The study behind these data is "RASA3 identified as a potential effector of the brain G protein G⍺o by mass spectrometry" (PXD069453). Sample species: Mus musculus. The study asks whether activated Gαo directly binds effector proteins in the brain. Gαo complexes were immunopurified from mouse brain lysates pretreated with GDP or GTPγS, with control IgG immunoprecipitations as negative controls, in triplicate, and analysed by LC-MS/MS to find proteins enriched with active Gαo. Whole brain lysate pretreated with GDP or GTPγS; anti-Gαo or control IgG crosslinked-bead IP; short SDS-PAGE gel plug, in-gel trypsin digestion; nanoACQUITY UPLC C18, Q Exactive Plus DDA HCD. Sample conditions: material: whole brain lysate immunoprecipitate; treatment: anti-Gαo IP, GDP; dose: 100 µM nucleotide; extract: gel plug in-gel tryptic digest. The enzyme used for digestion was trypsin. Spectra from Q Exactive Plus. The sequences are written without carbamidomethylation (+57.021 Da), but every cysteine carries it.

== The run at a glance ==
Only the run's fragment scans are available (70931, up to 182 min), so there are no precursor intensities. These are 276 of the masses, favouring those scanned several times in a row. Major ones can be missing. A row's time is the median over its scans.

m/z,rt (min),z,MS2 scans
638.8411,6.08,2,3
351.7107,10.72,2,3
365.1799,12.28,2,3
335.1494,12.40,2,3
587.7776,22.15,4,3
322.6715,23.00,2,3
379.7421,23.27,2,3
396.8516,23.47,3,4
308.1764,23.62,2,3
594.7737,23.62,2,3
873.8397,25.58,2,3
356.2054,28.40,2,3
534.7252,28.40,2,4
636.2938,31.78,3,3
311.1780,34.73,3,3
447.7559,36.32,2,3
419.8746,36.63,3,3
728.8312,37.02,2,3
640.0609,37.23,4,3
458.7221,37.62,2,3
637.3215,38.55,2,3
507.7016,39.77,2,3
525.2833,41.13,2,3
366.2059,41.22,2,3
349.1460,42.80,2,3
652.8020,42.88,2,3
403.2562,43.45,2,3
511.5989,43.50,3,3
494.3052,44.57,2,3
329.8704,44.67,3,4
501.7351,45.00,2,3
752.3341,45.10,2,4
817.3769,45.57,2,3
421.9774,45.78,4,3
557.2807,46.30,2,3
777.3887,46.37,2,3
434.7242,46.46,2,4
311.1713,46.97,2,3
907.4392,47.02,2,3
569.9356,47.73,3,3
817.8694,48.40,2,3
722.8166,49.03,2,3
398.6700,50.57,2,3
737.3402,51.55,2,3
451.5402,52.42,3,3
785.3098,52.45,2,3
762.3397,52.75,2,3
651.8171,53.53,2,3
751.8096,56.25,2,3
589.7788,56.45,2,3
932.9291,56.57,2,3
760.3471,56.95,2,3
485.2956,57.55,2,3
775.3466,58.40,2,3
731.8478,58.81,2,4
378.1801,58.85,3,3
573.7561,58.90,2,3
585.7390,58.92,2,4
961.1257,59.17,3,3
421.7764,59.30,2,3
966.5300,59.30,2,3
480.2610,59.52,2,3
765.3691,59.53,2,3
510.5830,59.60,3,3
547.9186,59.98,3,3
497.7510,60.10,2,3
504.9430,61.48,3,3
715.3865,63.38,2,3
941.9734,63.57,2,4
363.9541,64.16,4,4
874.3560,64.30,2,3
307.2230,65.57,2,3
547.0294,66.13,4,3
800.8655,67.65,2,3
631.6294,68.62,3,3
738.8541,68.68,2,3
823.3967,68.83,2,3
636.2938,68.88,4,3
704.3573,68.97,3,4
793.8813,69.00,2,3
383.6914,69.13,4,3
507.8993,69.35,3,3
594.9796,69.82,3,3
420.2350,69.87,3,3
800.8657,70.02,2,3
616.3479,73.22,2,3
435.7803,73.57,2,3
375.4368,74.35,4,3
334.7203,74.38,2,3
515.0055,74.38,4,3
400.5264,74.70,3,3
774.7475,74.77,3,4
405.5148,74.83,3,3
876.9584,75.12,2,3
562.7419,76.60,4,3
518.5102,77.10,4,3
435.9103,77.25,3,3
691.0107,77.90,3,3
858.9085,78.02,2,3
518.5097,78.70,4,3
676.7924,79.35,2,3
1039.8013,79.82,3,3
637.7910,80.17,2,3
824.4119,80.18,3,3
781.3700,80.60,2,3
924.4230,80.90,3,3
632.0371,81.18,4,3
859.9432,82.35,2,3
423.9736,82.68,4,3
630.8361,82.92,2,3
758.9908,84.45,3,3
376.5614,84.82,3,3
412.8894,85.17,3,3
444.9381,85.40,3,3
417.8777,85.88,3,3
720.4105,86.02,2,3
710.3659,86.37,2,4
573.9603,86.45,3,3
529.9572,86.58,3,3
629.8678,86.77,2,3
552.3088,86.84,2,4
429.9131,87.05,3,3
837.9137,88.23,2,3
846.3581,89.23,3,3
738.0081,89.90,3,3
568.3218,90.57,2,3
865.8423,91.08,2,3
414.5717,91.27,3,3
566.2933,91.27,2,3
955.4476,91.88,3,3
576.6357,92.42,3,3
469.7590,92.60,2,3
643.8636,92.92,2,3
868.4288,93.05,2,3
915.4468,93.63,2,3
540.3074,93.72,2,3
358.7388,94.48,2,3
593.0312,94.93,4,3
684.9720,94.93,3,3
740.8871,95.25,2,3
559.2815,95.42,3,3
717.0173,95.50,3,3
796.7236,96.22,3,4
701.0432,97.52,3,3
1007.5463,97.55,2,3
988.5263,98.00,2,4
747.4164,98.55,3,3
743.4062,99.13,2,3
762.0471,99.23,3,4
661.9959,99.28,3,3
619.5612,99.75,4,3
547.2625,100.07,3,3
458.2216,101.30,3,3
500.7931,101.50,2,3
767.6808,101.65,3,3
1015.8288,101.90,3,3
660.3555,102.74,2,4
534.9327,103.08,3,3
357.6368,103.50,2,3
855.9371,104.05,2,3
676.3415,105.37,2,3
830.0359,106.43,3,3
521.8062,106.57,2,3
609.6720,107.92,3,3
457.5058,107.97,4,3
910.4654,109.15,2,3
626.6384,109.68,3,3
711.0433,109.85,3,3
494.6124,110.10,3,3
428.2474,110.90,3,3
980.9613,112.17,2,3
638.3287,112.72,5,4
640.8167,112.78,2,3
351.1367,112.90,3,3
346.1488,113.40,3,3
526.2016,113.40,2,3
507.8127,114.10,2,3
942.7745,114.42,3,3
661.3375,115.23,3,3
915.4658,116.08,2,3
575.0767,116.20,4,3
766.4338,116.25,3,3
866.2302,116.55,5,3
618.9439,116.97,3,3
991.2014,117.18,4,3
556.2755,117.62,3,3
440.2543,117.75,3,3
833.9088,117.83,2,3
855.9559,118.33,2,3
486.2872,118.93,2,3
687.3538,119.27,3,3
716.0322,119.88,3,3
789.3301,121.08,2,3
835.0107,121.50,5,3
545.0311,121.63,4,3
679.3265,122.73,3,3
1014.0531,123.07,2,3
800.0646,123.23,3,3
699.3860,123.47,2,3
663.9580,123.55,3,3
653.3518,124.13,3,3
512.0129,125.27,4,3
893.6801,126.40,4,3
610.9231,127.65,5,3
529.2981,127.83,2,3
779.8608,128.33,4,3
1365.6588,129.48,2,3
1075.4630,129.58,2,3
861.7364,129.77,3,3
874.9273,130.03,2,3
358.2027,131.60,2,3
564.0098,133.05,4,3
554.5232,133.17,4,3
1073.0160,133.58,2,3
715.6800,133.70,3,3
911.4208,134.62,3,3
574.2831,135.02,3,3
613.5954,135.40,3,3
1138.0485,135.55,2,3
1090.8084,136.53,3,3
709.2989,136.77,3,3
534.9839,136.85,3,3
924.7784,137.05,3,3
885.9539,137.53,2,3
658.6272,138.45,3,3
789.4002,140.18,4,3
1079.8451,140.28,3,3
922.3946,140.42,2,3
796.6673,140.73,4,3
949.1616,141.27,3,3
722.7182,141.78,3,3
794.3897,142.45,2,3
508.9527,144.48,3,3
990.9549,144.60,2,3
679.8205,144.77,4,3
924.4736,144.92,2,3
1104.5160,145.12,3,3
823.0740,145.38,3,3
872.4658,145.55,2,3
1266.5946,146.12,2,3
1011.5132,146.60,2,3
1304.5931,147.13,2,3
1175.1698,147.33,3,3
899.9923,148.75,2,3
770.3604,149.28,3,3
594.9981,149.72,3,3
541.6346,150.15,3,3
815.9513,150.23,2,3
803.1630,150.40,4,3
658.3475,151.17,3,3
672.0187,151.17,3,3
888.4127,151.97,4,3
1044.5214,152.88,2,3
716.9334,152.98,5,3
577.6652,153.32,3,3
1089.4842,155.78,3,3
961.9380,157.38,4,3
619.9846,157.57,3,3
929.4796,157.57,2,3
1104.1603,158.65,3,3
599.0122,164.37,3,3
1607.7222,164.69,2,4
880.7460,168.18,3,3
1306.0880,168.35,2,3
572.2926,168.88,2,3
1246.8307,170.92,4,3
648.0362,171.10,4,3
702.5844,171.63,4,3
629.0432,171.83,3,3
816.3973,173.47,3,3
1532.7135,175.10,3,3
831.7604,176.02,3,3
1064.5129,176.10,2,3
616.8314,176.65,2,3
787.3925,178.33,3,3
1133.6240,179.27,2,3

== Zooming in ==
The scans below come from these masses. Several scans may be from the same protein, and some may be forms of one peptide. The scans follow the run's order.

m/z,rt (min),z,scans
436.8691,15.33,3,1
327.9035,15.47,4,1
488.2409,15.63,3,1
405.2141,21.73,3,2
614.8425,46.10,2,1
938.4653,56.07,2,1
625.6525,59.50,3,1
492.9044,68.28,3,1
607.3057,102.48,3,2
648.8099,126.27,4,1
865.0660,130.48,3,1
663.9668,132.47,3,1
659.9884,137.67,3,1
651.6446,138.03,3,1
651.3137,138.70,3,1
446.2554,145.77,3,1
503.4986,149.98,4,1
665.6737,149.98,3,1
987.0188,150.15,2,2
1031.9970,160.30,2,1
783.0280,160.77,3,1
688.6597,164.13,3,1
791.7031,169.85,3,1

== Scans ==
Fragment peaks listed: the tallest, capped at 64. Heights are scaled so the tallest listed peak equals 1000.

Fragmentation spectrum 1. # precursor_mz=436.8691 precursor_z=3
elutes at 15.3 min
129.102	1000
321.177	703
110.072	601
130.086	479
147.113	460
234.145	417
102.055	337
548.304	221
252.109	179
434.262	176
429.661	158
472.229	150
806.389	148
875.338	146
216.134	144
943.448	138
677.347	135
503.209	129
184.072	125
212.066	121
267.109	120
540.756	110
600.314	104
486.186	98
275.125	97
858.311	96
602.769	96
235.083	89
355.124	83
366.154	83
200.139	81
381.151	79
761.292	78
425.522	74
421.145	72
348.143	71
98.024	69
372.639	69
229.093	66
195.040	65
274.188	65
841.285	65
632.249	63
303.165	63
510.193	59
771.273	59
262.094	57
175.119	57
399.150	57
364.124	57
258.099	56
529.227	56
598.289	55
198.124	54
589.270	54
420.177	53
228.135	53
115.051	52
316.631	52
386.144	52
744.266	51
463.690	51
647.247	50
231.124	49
Hits:
- NNHHEENISSK | 0.99
Protein: Spectrin alpha chain, non-erythrocytic 1 (Sptan1, P16546)
Peak labels: 102.055 [immonium E]; 110.072 [immonium H]; 129.102 [y1-H2O]; 130.086 [y1-NH3]; 147.113 [y1]; 200.139 [internal-NI-CO]; 212.066 [b2-NH3]; 216.134 [y2-H2O]; 228.135 [internal-NI]; 229.093 [b2]; 234.145 [y2]; 252.109 [b4(2+)]; 267.109 [internal-HE]; 275.125 [internal-HH]; 303.165 [y3-H2O]; 316.631 [b5(2+)]; 321.177 [y3]; 348.143 [b3-H2O]; 366.154 [b3]; 372.639 [b6-NH3(2+)]; 381.151 [b6(2+)]; 429.661 [b7-NH3(2+)]; 434.262 [y4]; 472.229 [y8(2+)]; 486.186 [b4-NH3]; 503.209 [b4]; 510.193 [internal-HEEN]; 529.227 [b9-H2O(2+)]; 540.756 [y9(2+)]; 548.304 [y5]; 589.270 [y10-NH3(2+)]; 632.249 [b5]; 677.347 [y6]; 744.266 [b6-NH3]; 761.292 [b6]; 806.389 [y7]; 858.311 [b7-NH3]; 875.338 [b7]; 943.448 [y8]

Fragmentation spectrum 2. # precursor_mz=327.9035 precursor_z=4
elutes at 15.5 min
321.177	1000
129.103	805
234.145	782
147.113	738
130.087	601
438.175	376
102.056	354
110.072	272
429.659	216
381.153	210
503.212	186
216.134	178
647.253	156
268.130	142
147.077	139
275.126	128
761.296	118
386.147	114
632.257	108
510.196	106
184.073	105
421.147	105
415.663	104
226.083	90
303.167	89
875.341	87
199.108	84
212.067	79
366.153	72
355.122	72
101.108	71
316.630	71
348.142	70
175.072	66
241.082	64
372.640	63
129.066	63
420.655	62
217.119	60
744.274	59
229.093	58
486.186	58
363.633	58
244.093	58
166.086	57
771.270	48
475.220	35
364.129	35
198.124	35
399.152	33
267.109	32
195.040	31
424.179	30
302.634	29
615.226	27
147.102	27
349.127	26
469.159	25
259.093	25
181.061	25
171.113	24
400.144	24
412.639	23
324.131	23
The same neutral mass as scan 1, in a different charge state and at about the same time. Recurring here: scan 1's b5, b5(2+), b6, b6(2+), b7, y1, y2 and y3.
Hits:
- NNHHEENISSK | 0.99
Protein: Spectrin alpha chain, non-erythrocytic 1 (Sptan1, P16546)
Peak labels: 101.108 [immonium K]; 102.056 [immonium E]; 110.072 [immonium H]; 129.103 [y1-H2O]; 130.087 [y1-NH3]; 147.077 [internal-SS-CO]; 147.113 [y1]; 175.072 [internal-SS]; 212.067 [b2-NH3]; 216.134 [y2-H2O]; 217.119 [y2-NH3]; 226.083 [internal-EN-H2O]; 229.093 [b2]; 234.145 [y2]; 241.082 [internal-EE-H2O]; 244.093 [internal-EN]; 259.093 [internal-EE]; 267.109 [internal-HE]; 275.126 [internal-HH]; 303.167 [y3-H2O]; 316.630 [b5(2+)]; 321.177 [y3]; 348.142 [b3-H2O]; 349.127 [b3-NH3]; 366.153 [b3]; 372.640 [b6-NH3(2+)]; 381.153 [b6(2+)]; 429.659 [b7-NH3(2+)]; 438.175 [b7(2+)]; 475.220 [a4]; 486.186 [b4-NH3]; 503.212 [b4]; 510.196 [internal-HEEN]; 615.226 [b5-NH3]; 632.257 [b5]; 744.274 [b6-NH3]; 761.296 [b6]; 875.341 [b7]

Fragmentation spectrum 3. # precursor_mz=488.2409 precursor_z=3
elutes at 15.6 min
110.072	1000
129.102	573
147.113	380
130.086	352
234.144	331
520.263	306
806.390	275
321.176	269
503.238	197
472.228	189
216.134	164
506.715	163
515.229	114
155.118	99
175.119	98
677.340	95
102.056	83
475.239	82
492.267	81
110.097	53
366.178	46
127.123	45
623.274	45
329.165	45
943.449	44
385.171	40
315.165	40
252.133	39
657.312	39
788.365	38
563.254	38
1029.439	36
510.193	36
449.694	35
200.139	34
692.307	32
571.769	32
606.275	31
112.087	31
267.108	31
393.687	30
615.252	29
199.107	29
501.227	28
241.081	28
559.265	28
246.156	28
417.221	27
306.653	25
Against scan 1, this peptide measures about 154.12 Da heavier. Recurring here: that scan's y1, y2, y3, y6, y7, y8 and y8(2+). Shifted by that mass, divided by the ion's charge: that scan's b3 to 520.263 (b4 here), b4(2+) to 329.165 (b5(2+) here), b5(2+) to 393.687 (b6(2+) here), b7 to 1029.439 (b8 here).
Hits:
- [Delta:H(2)C(2)]-KNNHHEENISSK | 0.90
Protein: Spectrin alpha chain, non-erythrocytic 1 (Sptan1, P16546)
Peak labels: 102.056 [immonium E]; 110.072 [immonium H]; 127.123 [a1]; 129.102 [y1-H2O]; 130.086 [y1-NH3]; 147.113 [y1]; 155.118 [b1]; 216.134 [y2-H2O]; 234.144 [y2]; 252.133 [b2-NH3]; 267.108 [internal-HE]; 315.165 [internal-NIS]; 321.176 [y3]; 329.165 [b5(2+)]; 366.178 [b3-NH3]; 385.171 [b6-NH3(2+)]; 393.687 [b6(2+)]; 449.694 [b7-NH3(2+)]; 472.228 [y8(2+)]; 492.267 [a4]; 503.238 [b4-NH3]; 506.715 [b8-NH3(2+)]; 510.193 [internal-HEEN]; 515.229 [b8(2+)]; 520.263 [b4]; 563.254 [b9-NH3(2+)]; 571.769 [b9(2+)]; 606.275 [b10-H2O(2+)]; 677.340 [y6]; 806.390 [y7]; 943.449 [y8]; 1029.439 [b8]

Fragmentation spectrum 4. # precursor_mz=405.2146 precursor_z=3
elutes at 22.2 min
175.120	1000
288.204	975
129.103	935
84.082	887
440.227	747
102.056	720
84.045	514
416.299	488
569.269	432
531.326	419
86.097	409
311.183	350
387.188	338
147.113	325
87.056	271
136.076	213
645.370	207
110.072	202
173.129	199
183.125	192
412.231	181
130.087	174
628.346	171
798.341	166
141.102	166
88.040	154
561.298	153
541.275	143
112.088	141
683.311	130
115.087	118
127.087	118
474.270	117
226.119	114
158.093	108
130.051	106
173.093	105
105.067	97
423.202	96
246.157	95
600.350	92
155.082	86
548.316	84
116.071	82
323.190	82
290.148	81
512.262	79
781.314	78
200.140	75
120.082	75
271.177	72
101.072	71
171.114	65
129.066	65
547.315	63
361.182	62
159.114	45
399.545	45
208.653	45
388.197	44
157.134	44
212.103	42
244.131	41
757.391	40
Hits:
- [Delta:H(2)C(2)]-RQEENDKLR | 0.90
Protein: Spectrin alpha chain, non-erythrocytic 1 (Sptan1, P16546)
Peak labels: 84.045 [immonium E-H2O]; 84.082 [immonium K-NH3]; 86.097 [immonium L/I]; 87.056 [immonium N]; 88.040 [immonium D]; 101.072 [immonium Q]; 102.056 [immonium E]; 112.088 [immonium R-NH3]; 158.093 [y1-NH3]; 175.120 [y1]; 183.125 [b1]; 200.140 [y3-NH3(2+)]; 208.653 [y3(2+)]; 212.103 [b3-NH3(2+)]; 244.131 [internal-DK]; 271.177 [y2-NH3]; 288.204 [y2]; 311.183 [b2]; 323.190 [y5(2+)]; 412.231 [a3]; 416.299 [y3]; 423.202 [b3-NH3]; 440.227 [b3]; 531.326 [y4]; 541.275 [a4]; 569.269 [b4]; 628.346 [y5-NH3]; 645.370 [y5]; 683.311 [b5]; 757.391 [y6-NH3]; 781.314 [b6-NH3]; 798.341 [b6]

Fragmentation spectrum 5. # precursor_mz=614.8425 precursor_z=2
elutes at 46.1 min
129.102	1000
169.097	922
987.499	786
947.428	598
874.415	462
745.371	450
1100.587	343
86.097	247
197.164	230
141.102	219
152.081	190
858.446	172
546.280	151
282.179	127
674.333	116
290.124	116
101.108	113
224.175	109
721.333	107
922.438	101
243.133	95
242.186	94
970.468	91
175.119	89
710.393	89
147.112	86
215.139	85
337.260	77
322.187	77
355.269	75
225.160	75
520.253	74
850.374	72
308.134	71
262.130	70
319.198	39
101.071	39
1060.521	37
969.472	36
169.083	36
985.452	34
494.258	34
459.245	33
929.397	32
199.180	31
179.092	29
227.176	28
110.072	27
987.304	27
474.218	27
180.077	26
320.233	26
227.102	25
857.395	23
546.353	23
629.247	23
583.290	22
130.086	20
Hits:
- KLLEAQSHFR | 0.99
Protein: Spectrin alpha chain, non-erythrocytic 1 (Sptan1, P16546)
Peak labels: 86.097 [immonium L/I]; 101.071 [immonium Q]; 101.108 [a1]; 110.072 [immonium H]; 175.119 [y1]; 199.180 [internal-LL-CO]; 215.139 [internal-LE-CO]; 224.175 [b2-H2O]; 225.160 [b2-NH3]; 227.176 [internal-LL]; 242.186 [b2]; 243.133 [internal-LE]; 322.187 [y2]; 337.260 [b3-H2O]; 355.269 [b3]; 459.245 [y3]; 494.258 [y8(2+)]; 546.280 [y4]; 674.333 [y5]; 745.371 [y6]; 857.395 [y7-NH3]; 874.415 [y7]; 970.468 [y8-NH3]; 987.499 [y8]; 1100.587 [y9]

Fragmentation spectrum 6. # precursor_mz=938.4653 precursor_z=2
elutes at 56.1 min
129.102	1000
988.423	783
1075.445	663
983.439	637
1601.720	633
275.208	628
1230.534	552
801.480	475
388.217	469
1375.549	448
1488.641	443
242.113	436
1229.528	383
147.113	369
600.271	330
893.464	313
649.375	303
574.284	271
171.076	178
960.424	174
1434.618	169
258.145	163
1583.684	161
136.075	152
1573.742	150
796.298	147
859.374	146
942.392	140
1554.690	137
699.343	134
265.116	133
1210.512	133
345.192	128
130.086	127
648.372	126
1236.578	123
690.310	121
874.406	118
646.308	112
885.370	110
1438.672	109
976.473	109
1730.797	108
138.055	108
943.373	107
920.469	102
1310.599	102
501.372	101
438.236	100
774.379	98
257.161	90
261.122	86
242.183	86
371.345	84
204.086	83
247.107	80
Hits:
- DRVNDVCTN[Deamidated]GQDLIKK | 0.99
Protein: Spectrin alpha chain, non-erythrocytic 1 (Sptan1, P16546)
Peak labels: 129.102 [y1-H2O]; 130.086 [y1-NH3]; 147.113 [y1]; 275.208 [y2]; 501.372 [y4]; 600.271 [b5]; 699.343 [b6]; 801.480 [y7]; 859.374 [b7]; 960.424 [b8]; 1075.445 [b9]; 1375.549 [b12]; 1488.641 [b13]; 1601.720 [b14]

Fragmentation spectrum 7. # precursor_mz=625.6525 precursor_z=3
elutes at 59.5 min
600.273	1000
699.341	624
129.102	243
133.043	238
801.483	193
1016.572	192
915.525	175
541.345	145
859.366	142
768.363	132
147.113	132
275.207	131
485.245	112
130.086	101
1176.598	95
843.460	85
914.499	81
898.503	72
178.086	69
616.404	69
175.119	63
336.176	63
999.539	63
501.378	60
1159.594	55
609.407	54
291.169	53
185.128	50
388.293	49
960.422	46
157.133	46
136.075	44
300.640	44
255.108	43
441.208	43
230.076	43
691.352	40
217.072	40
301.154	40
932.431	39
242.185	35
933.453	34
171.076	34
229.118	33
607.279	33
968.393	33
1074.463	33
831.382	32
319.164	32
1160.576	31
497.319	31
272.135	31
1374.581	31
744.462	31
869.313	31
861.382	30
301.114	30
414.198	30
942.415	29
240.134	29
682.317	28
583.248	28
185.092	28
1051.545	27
Compared with scan 6, this peptide measures about 0.98 Da lighter. Recurring here: scan 6's b5, b6, b7, b8, y1, y2, y4 and y7. Moved by the same mass: that scan's b9 to 1074.463, b12 to 1374.581.
Hits:
- DRVNDVCTNGQDLIKK | 0.99
Protein: Spectrin alpha chain, non-erythrocytic 1 (Sptan1, P16546)
Peak labels: 129.102 [y1-H2O]; 130.086 [y1-NH3]; 133.043 [immonium C(cam)]; 147.113 [y1]; 229.118 [internal-DL]; 230.076 [internal-ND]; 242.185 [internal-IK]; 255.108 [b2-NH3]; 272.135 [b2]; 275.207 [y2]; 300.640 [b5(2+)]; 301.114 [internal-GQD]; 388.293 [y3]; 414.198 [internal-GQDL]; 485.245 [b4]; 501.378 [y4]; 583.248 [b5-NH3]; 600.273 [b5]; 616.404 [y5]; 682.317 [b6-NH3]; 699.341 [b6]; 744.462 [y6]; 801.483 [y7]; 831.382 [a7]; 859.366 [b7]; 898.503 [y8-NH3]; 915.525 [y8]; 942.415 [b8-H2O]; 960.422 [b8]; 999.539 [y9-NH3]; 1016.572 [y9]; 1074.463 [b9]; 1176.598 [y10]; 1374.581 [b12]

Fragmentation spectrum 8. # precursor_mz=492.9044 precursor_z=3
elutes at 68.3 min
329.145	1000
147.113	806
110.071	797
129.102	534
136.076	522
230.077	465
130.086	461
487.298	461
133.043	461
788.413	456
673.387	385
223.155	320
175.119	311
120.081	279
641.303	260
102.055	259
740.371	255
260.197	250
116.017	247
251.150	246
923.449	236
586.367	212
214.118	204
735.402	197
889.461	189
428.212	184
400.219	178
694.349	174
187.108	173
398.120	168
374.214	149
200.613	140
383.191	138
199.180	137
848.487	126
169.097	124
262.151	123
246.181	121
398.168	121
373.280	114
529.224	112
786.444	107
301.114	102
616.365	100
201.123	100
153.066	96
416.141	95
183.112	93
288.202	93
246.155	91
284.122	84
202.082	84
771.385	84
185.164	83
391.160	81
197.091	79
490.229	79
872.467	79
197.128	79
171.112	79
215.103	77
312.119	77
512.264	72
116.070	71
Hits:
- VNDVCTN[Deamidated]GQDLIK | 0.99
Protein: Spectrin alpha chain, non-erythrocytic 1 (Sptan1, P16546)
Peak labels: 129.102 [y1-H2O]; 130.086 [y1-NH3]; 133.043 [immonium C(cam)]; 147.113 [y1]; 197.091 [b2-NH3]; 214.118 [b2]; 260.197 [y2]; 301.114 [internal-N[Deamidated]GQ]; 312.119 [b3-NH3]; 329.145 [b3]; 373.280 [y3]; 400.219 [a4]; 416.141 [internal-N[Deamidated]GQD]; 428.212 [b4]; 616.365 [y5]; 673.387 [y6]; 771.385 [y7-NH3]; 788.413 [y7]; 889.461 [y8]

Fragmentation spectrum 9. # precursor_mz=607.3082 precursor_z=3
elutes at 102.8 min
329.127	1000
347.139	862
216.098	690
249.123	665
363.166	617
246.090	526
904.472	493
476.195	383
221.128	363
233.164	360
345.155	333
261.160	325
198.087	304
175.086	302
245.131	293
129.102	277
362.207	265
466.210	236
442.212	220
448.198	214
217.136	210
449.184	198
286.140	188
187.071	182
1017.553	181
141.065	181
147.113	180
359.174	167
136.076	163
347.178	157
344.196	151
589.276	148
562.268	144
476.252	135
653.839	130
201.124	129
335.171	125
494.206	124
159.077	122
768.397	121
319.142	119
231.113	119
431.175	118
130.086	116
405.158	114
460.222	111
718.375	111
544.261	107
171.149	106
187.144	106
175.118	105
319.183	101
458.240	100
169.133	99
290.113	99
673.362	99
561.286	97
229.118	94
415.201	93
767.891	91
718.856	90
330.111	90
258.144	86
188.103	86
Hits:
- ADVVESW[Oxidation]IGEKENSLK | 0.40
Protein: Spectrin alpha chain, non-erythrocytic 1 (Sptan1, P16546), if the peptide is right
Peak labels: 129.102 [y1-H2O]; 130.086 [y1-NH3]; 147.113 [y1]; 159.077 [a2]; 187.071 [b2]; 258.144 [a3]; 286.140 [b3]; 653.839 [y11(2+)]; 767.891 [y13(2+)]; 768.397 [y13(2+) M+1]; 904.472 [y8]; 1017.553 [y9]

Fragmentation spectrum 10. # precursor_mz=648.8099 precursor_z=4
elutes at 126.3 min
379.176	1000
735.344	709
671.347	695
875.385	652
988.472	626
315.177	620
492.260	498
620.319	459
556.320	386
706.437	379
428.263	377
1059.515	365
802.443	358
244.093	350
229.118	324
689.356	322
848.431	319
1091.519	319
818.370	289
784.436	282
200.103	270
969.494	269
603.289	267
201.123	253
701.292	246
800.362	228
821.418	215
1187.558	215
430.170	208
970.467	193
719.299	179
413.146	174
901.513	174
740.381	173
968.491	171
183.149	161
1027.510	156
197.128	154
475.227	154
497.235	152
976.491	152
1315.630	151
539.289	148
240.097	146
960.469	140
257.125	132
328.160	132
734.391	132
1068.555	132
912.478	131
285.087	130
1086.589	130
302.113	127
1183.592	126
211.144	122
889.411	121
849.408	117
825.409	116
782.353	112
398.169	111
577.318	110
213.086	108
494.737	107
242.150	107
Hits:
- YTEHSTVGLAQQWDQLDQLGM[Oxidation]R | 0.99
Protein: Spectrin alpha chain, non-erythrocytic 1 (Sptan1, P16546)
Peak labels: 200.103 [internal-AQ]; 201.123 [internal-TV]; 229.118 [internal-LD]; 242.150 [internal-QL]; 244.093 [internal-DQ]; 257.125 [internal-QQ]; 302.113 [internal-WD]; 315.177 [y3-CH4SO]; 328.160 [internal-AQQ]; 379.176 [y3]; 428.263 [y4-CH4SO]; 430.170 [internal-QWD]; 492.260 [y4]; 494.737 [b9(2+)]; 556.320 [y5-CH4SO]; 603.289 [y5-NH3]; 620.319 [y5]; 671.347 [y6-CH4SO]; 701.292 [b6-H2O]; 719.299 [b6]; 735.344 [y6]; 784.436 [y7-CH4SO]; 800.362 [b7-H2O]; 818.370 [b7]; 848.431 [y7]; 875.385 [b8]; 970.467 [b9-H2O]; 976.491 [y8]; 988.472 [b9]; 1027.510 [y9-CH4SO]; 1059.515 [b10]; 1091.519 [y9]; 1187.558 [b11]; 1315.630 [b12]

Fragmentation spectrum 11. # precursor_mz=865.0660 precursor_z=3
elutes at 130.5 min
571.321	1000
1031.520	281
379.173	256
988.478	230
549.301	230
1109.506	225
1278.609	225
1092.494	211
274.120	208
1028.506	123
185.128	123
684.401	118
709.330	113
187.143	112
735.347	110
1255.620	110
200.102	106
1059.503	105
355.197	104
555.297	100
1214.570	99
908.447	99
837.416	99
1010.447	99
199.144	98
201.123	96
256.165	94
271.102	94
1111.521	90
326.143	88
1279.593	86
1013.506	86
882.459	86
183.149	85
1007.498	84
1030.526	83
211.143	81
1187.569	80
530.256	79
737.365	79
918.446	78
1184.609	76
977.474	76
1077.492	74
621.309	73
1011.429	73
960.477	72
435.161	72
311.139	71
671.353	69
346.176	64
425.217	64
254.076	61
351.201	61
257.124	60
Relative to scan 10, the neutral mass is about 0.97 Da heavier. Recurring here: scan 10's b9, b10, b11, y3 and y6. Shifted by that mass: scan 10's y8 to 977.474, y9 to 1092.494.
Hits:
- YTEHSTVGLAQQWDQ[Deamidated]LDQLGM[Oxidation]R | 0.70
- YTEHSTVGLAQQWDQLDQ[Deamidated]LGM[Oxidation]R | 0.20
These differ only in where the modification sits.
Protein: Spectrin alpha chain, non-erythrocytic 1 (Sptan1, P16546)
Peak labels under the best match: 379.173 [y3]; 530.256 [b10(2+)]; 735.347 [y6]; 960.477 [a9]; 977.474 [y8]; 988.478 [b9]; 1031.520 [a10]; 1059.503 [b10]; 1092.494 [y9]; 1187.569 [b11]; 1214.570 [y10-CH4SO]

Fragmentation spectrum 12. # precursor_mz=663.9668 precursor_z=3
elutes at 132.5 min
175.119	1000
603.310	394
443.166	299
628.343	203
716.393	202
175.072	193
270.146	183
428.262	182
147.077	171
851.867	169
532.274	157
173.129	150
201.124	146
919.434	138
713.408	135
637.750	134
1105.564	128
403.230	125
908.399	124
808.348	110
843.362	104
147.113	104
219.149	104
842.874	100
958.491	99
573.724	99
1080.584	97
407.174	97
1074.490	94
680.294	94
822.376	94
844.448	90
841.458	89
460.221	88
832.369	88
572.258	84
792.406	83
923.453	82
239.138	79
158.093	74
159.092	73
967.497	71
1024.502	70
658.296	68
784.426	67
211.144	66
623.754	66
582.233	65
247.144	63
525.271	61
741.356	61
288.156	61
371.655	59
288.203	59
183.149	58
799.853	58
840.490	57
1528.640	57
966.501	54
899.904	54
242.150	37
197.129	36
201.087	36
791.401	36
Hits:
- SSLSSAQADFNQLAELDR with a calcium ion in place of two protons (+37.947 Da) (unlocalised) | 0.90
Protein: Spectrin alpha chain, non-erythrocytic 1 (Sptan1, P16546)
Peak labels: 147.077 [a2]; 158.093 [y1-NH3]; 173.129 [internal-SL-CO]; 175.072 [b2]; 175.119 [y1]; 201.087 [internal-AE]; 201.124 [internal-SL]; 242.150 [internal-QL]; 270.146 [b3-H2O]; 288.156 [b3]; 403.230 [y3]; 532.274 [y4]; 603.310 [y5]; 658.296 [precursor-NH3(3+)]; 716.393 [y6]; 808.348 [y14(2+)]; 843.362 [y15-NH3(2+)]; 844.448 [y7]; 851.867 [y15(2+)]; 899.904 [y16-NH3(2+)]; 958.491 [y8]; 1105.564 [y9]

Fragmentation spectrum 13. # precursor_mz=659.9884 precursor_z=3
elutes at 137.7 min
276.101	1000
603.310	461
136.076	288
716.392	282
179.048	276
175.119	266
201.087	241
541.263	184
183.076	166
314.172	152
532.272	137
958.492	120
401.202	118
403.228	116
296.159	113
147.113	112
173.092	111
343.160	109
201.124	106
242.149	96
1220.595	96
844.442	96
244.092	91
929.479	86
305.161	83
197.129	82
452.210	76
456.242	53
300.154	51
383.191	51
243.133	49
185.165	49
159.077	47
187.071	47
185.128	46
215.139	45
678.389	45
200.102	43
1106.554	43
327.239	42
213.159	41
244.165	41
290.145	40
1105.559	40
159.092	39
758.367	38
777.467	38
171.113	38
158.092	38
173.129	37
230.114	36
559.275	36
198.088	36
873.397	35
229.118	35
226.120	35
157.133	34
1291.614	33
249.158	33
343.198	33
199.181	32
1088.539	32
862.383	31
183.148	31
Relative to scan 12, the neutral mass is about 11.94 Da lighter. The peaks in common include that scan's y1, y3, y4, y5, y6, y7, y8 and y9.
Hits:
- [Delta:H(2)C(2)]-SSLSSAQADFNQLAELDR | 0.85
Protein: Spectrin alpha chain, non-erythrocytic 1 (Sptan1, P16546)
Peak labels: 157.133 [internal-LA-CO]; 158.092 [y1-NH3]; 159.077 [internal-SA]; 173.092 [a2]; 173.129 [internal-SL-CO]; 175.119 [y1]; 183.076 [b2-H2O]; 185.128 [internal-LA]; 187.071 [internal-AD]; 200.102 [internal-AQ]; 201.087 [b2]; 201.124 [internal-SL]; 215.139 [internal-EL-CO]; 229.118 [internal-LD]; 242.149 [internal-QL]; 243.133 [internal-EL]; 290.145 [y2]; 296.159 [b3-H2O]; 314.172 [b3]; 383.191 [b4-H2O]; 401.202 [b4]; 403.228 [y3]; 532.272 [y4]; 541.263 [b6-H2O]; 559.275 [b6]; 603.310 [y5]; 716.392 [y6]; 758.367 [b8]; 844.442 [y7]; 873.397 [b9]; 958.492 [y8]; 1088.539 [y9-NH3]; 1105.559 [y9]; 1106.554 [y9 M+1]; 1220.595 [y10]; 1291.614 [y11]

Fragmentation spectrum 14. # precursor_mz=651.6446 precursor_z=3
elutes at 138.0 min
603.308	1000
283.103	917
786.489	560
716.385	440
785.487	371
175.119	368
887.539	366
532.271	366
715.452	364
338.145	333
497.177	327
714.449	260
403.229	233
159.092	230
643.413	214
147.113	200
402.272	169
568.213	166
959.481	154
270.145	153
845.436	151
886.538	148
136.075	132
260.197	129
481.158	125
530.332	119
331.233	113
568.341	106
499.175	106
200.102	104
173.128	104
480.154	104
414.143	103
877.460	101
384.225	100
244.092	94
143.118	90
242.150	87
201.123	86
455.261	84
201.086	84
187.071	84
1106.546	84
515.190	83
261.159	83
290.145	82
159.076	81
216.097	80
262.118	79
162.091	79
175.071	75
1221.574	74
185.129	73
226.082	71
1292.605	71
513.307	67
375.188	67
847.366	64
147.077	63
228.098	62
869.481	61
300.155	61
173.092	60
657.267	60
Compared with scan 13, the neutral mass is about 25.03 Da lighter. Recurring here: that scan's y1, y2, y3, y4 and y5.
Hits:
- SSLSSAQADFNQ[Deamidated]LAELDR | 0.95
Protein: Spectrin alpha chain, non-erythrocytic 1 (Sptan1, P16546)
Peak labels: 147.077 [a2]; 175.071 [b2]; 175.119 [y1]; 270.145 [b3-H2O]; 290.145 [y2]; 375.188 [b4]; 403.229 [y3]; 532.271 [y4]; 603.308 [y5]; 845.436 [y7]; 959.481 [y8]; 1106.546 [y9]; 1221.574 [y10]; 1292.605 [y11]

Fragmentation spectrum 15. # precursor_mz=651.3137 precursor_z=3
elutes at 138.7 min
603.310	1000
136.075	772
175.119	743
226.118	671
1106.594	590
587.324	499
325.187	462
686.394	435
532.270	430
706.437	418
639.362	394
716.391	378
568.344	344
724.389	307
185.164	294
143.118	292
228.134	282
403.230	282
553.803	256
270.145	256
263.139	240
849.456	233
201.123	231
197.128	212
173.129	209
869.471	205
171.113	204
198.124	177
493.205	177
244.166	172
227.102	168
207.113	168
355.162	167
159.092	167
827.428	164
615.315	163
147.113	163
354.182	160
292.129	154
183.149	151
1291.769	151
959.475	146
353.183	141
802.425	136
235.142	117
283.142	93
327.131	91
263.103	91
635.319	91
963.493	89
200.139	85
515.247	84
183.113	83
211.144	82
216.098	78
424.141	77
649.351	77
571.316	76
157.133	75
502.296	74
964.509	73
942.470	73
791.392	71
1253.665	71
Relative to scan 14, the neutral mass is about 0.99 Da lighter. Shared peaks include that scan's y1, y3, y4 and y5.
Hits:
- SSLSSAQADFNQLAELDR | 0.90
Protein: Spectrin alpha chain, non-erythrocytic 1 (Sptan1, P16546)
Peak labels: 175.119 [y1]; 270.145 [b3-H2O]; 403.230 [y3]; 515.247 [b6-H2O]; 532.270 [y4]; 603.310 [y5]; 716.391 [y6]; 827.428 [y7-NH3]

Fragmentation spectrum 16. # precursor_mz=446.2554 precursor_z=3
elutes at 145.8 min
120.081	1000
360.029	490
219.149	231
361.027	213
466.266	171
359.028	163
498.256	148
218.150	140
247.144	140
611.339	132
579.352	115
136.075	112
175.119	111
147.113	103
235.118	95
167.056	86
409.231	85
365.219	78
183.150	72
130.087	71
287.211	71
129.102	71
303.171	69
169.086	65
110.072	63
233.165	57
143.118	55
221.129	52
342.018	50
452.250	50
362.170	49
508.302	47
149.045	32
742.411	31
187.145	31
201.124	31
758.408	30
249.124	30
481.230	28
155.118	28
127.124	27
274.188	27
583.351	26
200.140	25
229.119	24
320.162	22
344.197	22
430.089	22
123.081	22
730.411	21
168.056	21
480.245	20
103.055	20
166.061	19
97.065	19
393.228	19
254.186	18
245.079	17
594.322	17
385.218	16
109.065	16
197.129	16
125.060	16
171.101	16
Hits:
- [Delta:H(2)C(2)]-KVEDLFLTFAK | 0.90
Protein: Spectrin alpha chain, non-erythrocytic 1 (Sptan1, P16546)
Peak labels: 120.081 [immonium F]; 127.124 [a1]; 129.102 [y1-H2O]; 130.087 [y1-NH3]; 147.113 [y1]; 155.118 [b1]; 200.140 [y2-H2O]; 201.124 [y2-NH3]; 218.150 [y2]; 221.129 [internal-TF-CO]; 229.119 [internal-VE]; 245.079 [internal-ED]; 249.124 [internal-TF]; 254.186 [b2]; 320.162 [internal-TFA]; 365.219 [y3]; 466.266 [y4]; 480.245 [b4-H2O]; 481.230 [b4-NH3]; 498.256 [b4]; 579.352 [y5]; 611.339 [b5]; 730.411 [a6]; 758.408 [b6]

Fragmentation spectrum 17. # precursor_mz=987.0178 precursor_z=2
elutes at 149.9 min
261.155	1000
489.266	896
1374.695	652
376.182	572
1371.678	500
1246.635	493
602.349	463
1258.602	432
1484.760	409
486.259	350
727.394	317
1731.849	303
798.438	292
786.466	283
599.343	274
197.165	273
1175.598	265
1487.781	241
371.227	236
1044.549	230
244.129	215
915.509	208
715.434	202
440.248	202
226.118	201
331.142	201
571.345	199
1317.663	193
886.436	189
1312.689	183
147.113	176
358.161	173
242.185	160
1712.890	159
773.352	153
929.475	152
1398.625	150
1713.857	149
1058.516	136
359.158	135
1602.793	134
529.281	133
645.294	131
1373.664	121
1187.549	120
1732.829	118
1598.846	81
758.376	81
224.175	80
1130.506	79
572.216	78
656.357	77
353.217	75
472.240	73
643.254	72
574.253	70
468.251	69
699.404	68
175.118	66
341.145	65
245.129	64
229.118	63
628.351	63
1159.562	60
Hits:
- KIEDLGAAMEEALILDNK | 0.99
Protein: Spectrin alpha chain, non-erythrocytic 1 (Sptan1, P16546)
Peak labels: 147.113 [y1]; 224.175 [b2-H2O]; 229.118 [internal-DL]; 242.185 [b2]; 244.129 [y2-NH3]; 261.155 [y2]; 331.142 [internal-GAAM]; 353.217 [b3-H2O]; 358.161 [internal-IED]; 359.158 [y3-NH3]; 371.227 [b3]; 376.182 [y3]; 468.251 [b4-H2O]; 472.240 [y4-NH3]; 486.259 [b4]; 489.266 [y4]; 571.345 [a5]; 599.343 [b5]; 602.349 [y5]; 656.357 [b6]; 699.404 [a7]; 715.434 [y6]; 727.394 [b7]; 786.466 [y7]; 798.438 [b8]; 915.509 [y8]; 929.475 [b9]; 1044.549 [y9]; 1058.516 [b10]; 1159.562 [a11]; 1175.598 [y10]; 1187.549 [b11]; 1246.635 [y11]; 1258.602 [b12]; 1317.663 [y12]; 1371.678 [b13]; 1374.695 [y13]; 1484.760 [b14]; 1487.781 [y14]; 1602.793 [y15]; 1712.890 [b16]; 1713.857 [y16-H2O]; 1731.849 [y16]

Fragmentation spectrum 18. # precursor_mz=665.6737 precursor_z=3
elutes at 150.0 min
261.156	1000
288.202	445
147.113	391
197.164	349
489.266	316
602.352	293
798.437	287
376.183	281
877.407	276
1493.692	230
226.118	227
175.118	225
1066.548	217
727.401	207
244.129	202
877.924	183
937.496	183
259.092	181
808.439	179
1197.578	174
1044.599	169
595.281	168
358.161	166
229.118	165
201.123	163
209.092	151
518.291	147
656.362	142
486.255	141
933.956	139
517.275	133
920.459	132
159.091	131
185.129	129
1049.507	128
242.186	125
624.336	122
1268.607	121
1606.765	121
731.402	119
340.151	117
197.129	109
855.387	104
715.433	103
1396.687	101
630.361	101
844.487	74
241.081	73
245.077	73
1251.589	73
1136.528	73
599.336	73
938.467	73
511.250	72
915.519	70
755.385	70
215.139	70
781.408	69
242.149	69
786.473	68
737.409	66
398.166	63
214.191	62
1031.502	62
Against scan 17, this peptide measures about 21.98 Da heavier. Shared peaks include scan 17's b8, y1, y2, y3, y4, y5, y6 and y7. Shifted by that mass: scan 17's y8 to 937.496, y9 to 1066.548, y10 to 1197.578, y11 to 1268.607, y13 to 1396.687.
Hits:
- KIEDLGAAMEEALILDNK + a sodium ion in place of a proton (+21.982 Da) (site open) | 0.90
Protein: Spectrin alpha chain, non-erythrocytic 1 (Sptan1, P16546)
Peak labels: 147.113 [y1]; 185.129 [internal-AL]; 201.123 [internal-DL-CO]; 214.191 [a2]; 229.118 [internal-DL]; 242.149 [internal-LGA]; 242.186 [b2]; 244.129 [y2-NH3]; 245.077 [internal-ED]; 261.156 [y2]; 340.151 [internal-IED-H2O]; 358.161 [internal-IED]; 376.183 [y3]; 486.255 [b4]; 489.266 [y4]; 599.336 [b5]; 602.352 [y5]; 656.362 [b6]; 715.433 [y6]; 727.401 [b7]; 755.385 [y14(2+)]; 781.408 [b8-NH3]; 786.473 [y7]; 798.437 [b8]; 877.407 [y16(2+)]; 920.459 [y8-NH3]; 933.956 [y17(2+)]; 937.496 [y8]; 1049.507 [y9-NH3]; 1066.548 [y9]; 1197.578 [y10]; 1251.589 [y11-NH3]; 1268.607 [y11]; 1396.687 [y13]; 1606.765 [y15-H2O]

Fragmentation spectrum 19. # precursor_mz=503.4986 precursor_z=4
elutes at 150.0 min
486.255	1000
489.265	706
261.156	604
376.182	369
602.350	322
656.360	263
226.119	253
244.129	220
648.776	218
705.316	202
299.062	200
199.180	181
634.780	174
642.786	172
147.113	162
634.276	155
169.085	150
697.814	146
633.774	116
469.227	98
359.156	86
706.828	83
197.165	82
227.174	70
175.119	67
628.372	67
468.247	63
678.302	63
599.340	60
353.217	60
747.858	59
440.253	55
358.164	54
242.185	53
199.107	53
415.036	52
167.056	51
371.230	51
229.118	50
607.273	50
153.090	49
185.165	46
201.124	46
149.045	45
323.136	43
Compared with scan 17, the neutral mass is about 37.94 Da heavier. Shared peaks include that scan's b4, b5, b6, y1, y2, y3, y4 and y5.
Hits:
- KIEDLGAAMEEALILDNK, carrying a calcium ion in place of two protons (+37.947 Da) at an undetermined site | 0.90
Protein: Spectrin alpha chain, non-erythrocytic 1 (Sptan1, P16546)
Peak labels: 147.113 [y1]; 199.180 [internal-LI-CO]; 201.124 [internal-DL-CO]; 227.174 [internal-LI]; 229.118 [internal-DL]; 242.185 [b2]; 244.129 [y2-NH3]; 261.156 [y2]; 353.217 [b3-H2O]; 359.156 [y3-NH3]; 371.230 [b3]; 376.182 [y3]; 468.247 [b4-H2O]; 469.227 [b4-NH3]; 486.255 [b4]; 489.265 [y4]; 599.340 [b5]; 602.350 [y5]; 607.273 [y10(2+)]; 634.276 [y11-NH3(2+)]; 634.780 [y11-NH3(2+) M+1]; 642.786 [y11(2+)]; 648.776 [b12(2+)]; 656.360 [b6]; 697.814 [y13-H2O(2+)]; 705.316 [b13(2+)]; 706.828 [y13(2+)]

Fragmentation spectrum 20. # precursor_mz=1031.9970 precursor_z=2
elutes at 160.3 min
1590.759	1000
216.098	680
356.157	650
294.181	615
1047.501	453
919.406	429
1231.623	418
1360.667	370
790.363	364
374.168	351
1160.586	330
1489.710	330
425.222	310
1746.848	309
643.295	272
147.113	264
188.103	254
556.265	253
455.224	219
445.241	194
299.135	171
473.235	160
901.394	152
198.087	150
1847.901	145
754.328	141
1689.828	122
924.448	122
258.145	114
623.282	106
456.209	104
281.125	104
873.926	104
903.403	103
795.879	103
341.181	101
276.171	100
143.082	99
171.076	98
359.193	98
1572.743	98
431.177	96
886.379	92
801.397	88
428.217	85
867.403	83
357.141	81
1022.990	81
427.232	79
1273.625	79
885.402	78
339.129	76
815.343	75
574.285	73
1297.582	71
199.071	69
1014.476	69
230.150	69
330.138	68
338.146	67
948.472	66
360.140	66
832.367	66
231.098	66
Hits:
- NTTGVTEEALKEFSMMFK | 0.99
Protein: Spectrin alpha chain, non-erythrocytic 1 (Sptan1, P16546)
Peak labels: 147.113 [y1]; 188.103 [a2]; 198.087 [b2-H2O]; 199.071 [b2-NH3]; 216.098 [b2]; 230.150 [internal-KE-CO]; 231.098 [internal-TE]; 258.145 [internal-KE]; 276.171 [y2-H2O]; 294.181 [y2]; 299.135 [b3-H2O]; 356.157 [b4-H2O]; 357.141 [b4-NH3]; 359.193 [internal-TTGV]; 360.140 [internal-TEE]; 374.168 [b4]; 425.222 [y3]; 431.177 [internal-TEEA]; 445.241 [a5]; 455.224 [b5-H2O]; 456.209 [b5-NH3]; 473.235 [b5]; 556.265 [y4]; 574.285 [b6]; 643.295 [y5]; 790.363 [y6]; 795.879 [y13(2+)]; 815.343 [b8-NH3]; 832.367 [b8]; 873.926 [y15(2+)]; 885.402 [b16(2+)]; 886.379 [b9-NH3]; 901.394 [y7-H2O]; 903.403 [b9]; 919.406 [y7]; 924.448 [y16(2+)]; 1022.990 [precursor-H2O(2+)]; 1047.501 [y8]; 1160.586 [y9]; 1231.623 [y10]; 1273.625 [b12]; 1360.667 [y11]; 1489.710 [y12]; 1572.743 [y13-H2O]; 1590.759 [y13]; 1689.828 [y14]; 1746.848 [y15]; 1847.901 [y16]

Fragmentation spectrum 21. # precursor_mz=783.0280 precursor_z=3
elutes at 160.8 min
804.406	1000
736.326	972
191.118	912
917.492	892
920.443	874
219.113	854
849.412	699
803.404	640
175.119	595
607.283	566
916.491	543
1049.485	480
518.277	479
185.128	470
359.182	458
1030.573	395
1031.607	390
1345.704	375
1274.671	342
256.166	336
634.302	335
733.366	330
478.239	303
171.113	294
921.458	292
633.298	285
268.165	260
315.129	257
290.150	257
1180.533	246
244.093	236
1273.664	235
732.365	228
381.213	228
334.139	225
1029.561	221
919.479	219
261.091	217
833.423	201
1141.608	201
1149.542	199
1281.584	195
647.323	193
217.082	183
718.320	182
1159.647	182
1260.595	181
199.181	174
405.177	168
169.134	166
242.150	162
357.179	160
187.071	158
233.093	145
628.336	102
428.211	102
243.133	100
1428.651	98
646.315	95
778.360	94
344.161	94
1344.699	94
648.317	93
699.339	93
Hits:
- VASNPYTWFTMEALEETW[Oxidation]R | 0.75
Protein: Spectrin alpha chain, non-erythrocytic 1 (Sptan1, P16546), if the peptide is right
Peak labels: 171.113 [b2]; 175.119 [y1]; 359.182 [y2-H2O]; 478.239 [y3]; 607.283 [y4]; 718.320 [y5-H2O]; 736.326 [y5]; 849.412 [y6]; 920.443 [y7]; 1049.485 [y8]; 1149.542 [b10-H2O]; 1180.533 [y9]; 1281.584 [y10]; 1428.651 [y11]

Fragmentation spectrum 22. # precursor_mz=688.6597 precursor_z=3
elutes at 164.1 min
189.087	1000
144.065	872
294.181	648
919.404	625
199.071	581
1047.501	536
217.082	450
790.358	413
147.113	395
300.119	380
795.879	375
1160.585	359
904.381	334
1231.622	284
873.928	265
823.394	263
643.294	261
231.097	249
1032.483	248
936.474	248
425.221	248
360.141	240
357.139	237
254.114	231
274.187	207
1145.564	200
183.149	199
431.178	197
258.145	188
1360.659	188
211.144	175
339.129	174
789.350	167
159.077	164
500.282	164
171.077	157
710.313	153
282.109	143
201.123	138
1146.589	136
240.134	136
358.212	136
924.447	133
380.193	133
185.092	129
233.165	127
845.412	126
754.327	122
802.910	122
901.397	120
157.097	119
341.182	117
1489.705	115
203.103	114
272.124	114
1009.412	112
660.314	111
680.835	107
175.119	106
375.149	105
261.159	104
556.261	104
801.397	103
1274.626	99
Relative to scan 20, the neutral mass is about 0.98 Da heavier. The peaks in common include that scan's y8, y9, y10, y11, y12, y13(2+), y15(2+) and y16(2+). Shifted by that mass: that scan's b2 to 217.082, b4 to 375.149, b9 to 904.381.
Hits:
- N[Deamidated]TTGVTEEALKEFSMMFK | 0.98
Protein: Spectrin alpha chain, non-erythrocytic 1 (Sptan1, P16546)
Peak labels: 147.113 [y1]; 157.097 [internal-GV]; 159.077 [internal-TG]; 185.092 [internal-TT-H2O]; 189.087 [a2]; 199.071 [b2-H2O]; 201.123 [internal-VT]; 203.103 [internal-TT]; 217.082 [b2]; 231.097 [internal-TE]; 240.134 [internal-KE-H2O]; 258.145 [internal-KE]; 294.181 [y2]; 300.119 [b3-H2O]; 357.139 [b4-H2O]; 360.141 [internal-TEE]; 375.149 [b4]; 425.221 [y3]; 431.178 [internal-TEEA]; 556.261 [y4]; 643.294 [y5]; 680.835 [y11(2+)]; 790.358 [y6]; 795.879 [y13(2+)]; 845.412 [y14(2+)]; 873.928 [y15(2+)]; 901.397 [y7-H2O]; 904.381 [b9]; 919.404 [y7]; 924.447 [y16(2+)]; 1032.483 [precursor(2+)]; 1047.501 [y8]; 1145.564 [b11]; 1160.585 [y9]; 1231.622 [y10]; 1360.659 [y11]; 1489.705 [y12]

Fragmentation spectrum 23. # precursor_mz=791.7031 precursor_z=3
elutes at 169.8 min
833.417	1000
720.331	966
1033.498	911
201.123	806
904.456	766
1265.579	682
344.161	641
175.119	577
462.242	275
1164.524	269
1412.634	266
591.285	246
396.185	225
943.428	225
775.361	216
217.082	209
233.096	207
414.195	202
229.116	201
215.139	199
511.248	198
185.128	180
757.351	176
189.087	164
Hits:
- [Acetyl]-VASNPYTWFTMEALEETWR | 0.85
Protein: Spectrin alpha chain, non-erythrocytic 1 (Sptan1, P16546)
Peak labels: 175.119 [y1]; 185.128 [a2]; 233.096 [internal-TM]; 396.185 [b4-H2O]; 414.195 [b4]; 462.242 [y3]; 511.248 [b5]; 591.285 [y4]; 720.331 [y5]; 757.351 [b7-H2O]; 775.361 [b7]; 833.417 [y6]; 904.456 [y7]; 943.428 [b8-H2O]; 1033.498 [y8]; 1164.524 [y9]; 1265.579 [y10]; 1412.634 [y11]

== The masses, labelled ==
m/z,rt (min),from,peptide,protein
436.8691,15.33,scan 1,NNHHEENISSK,Sptan1
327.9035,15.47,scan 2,NNHHEENISSK,Sptan1
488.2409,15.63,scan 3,[Delta:H(2)C(2)]-KNNHHEENISSK,Sptan1
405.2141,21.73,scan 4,[Delta:H(2)C(2)]-RQEENDKLR,Sptan1
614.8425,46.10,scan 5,KLLEAQSHFR,Sptan1
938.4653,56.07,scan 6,DRVNDVCTN[Deamidated]GQDLIKK,Sptan1
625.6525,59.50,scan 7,DRVNDVCTNGQDLIKK,Sptan1
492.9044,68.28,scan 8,VNDVCTN[Deamidated]GQDLIK,Sptan1
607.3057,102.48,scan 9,ADVVESW[Oxidation]IGEKENSLK (only a guess),"Sptan1, if the peptide is right"
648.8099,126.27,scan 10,YTEHSTVGLAQQWDQLDQLGM[Oxidation]R,Sptan1
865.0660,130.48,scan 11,YTEHSTVGLAQQWDQ[Deamidated]LDQLGM[Oxidation]R (site uncertain),Sptan1
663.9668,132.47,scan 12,SSLSSAQADFNQLAELDR with a calcium ion in place of two protons (+37.947 Da); the site is not settled,Sptan1
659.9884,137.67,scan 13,[Delta:H(2)C(2)]-SSLSSAQADFNQLAELDR,Sptan1
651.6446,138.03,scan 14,SSLSSAQADFNQ[Deamidated]LAELDR,Sptan1
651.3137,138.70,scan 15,SSLSSAQADFNQLAELDR,Sptan1
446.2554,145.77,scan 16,[Delta:H(2)C(2)]-KVEDLFLTFAK,Sptan1
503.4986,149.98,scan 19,KIEDLGAAMEEALILDNK with a calcium ion in place of two protons (+37.947 Da); the site is not settled,Sptan1
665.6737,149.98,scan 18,KIEDLGAAMEEALILDNK with a sodium ion in place of a proton (+21.982 Da); the site is not settled,Sptan1
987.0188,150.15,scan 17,KIEDLGAAMEEALILDNK,Sptan1
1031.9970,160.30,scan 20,NTTGVTEEALKEFSMMFK,Sptan1
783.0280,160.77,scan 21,VASNPYTWFTMEALEETW[Oxidation]R (uncertain),"Sptan1, if the peptide is right"
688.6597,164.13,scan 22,N[Deamidated]TTGVTEEALKEFSMMFK,Sptan1
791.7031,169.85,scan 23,[Acetyl]-VASNPYTWFTMEALEETWR,Sptan1

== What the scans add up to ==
- Scans 1, 2, 3, 4, 5, 6, 7, 8, 10, 11, 12, 13, 14, 15, 16, 17, 18, 19, 20, 22 and 23: 12 peptides of Spectrin alpha chain, non-erythrocytic 1 (Sptan1, P16546). These scans cover residues 1924-1950, 2078-2098, 2138-2155, 2162-2180, 2199-2207, 2264-2303 and 2316-2333 of its 2472 residues. Scans 9 and 21 may belong here too.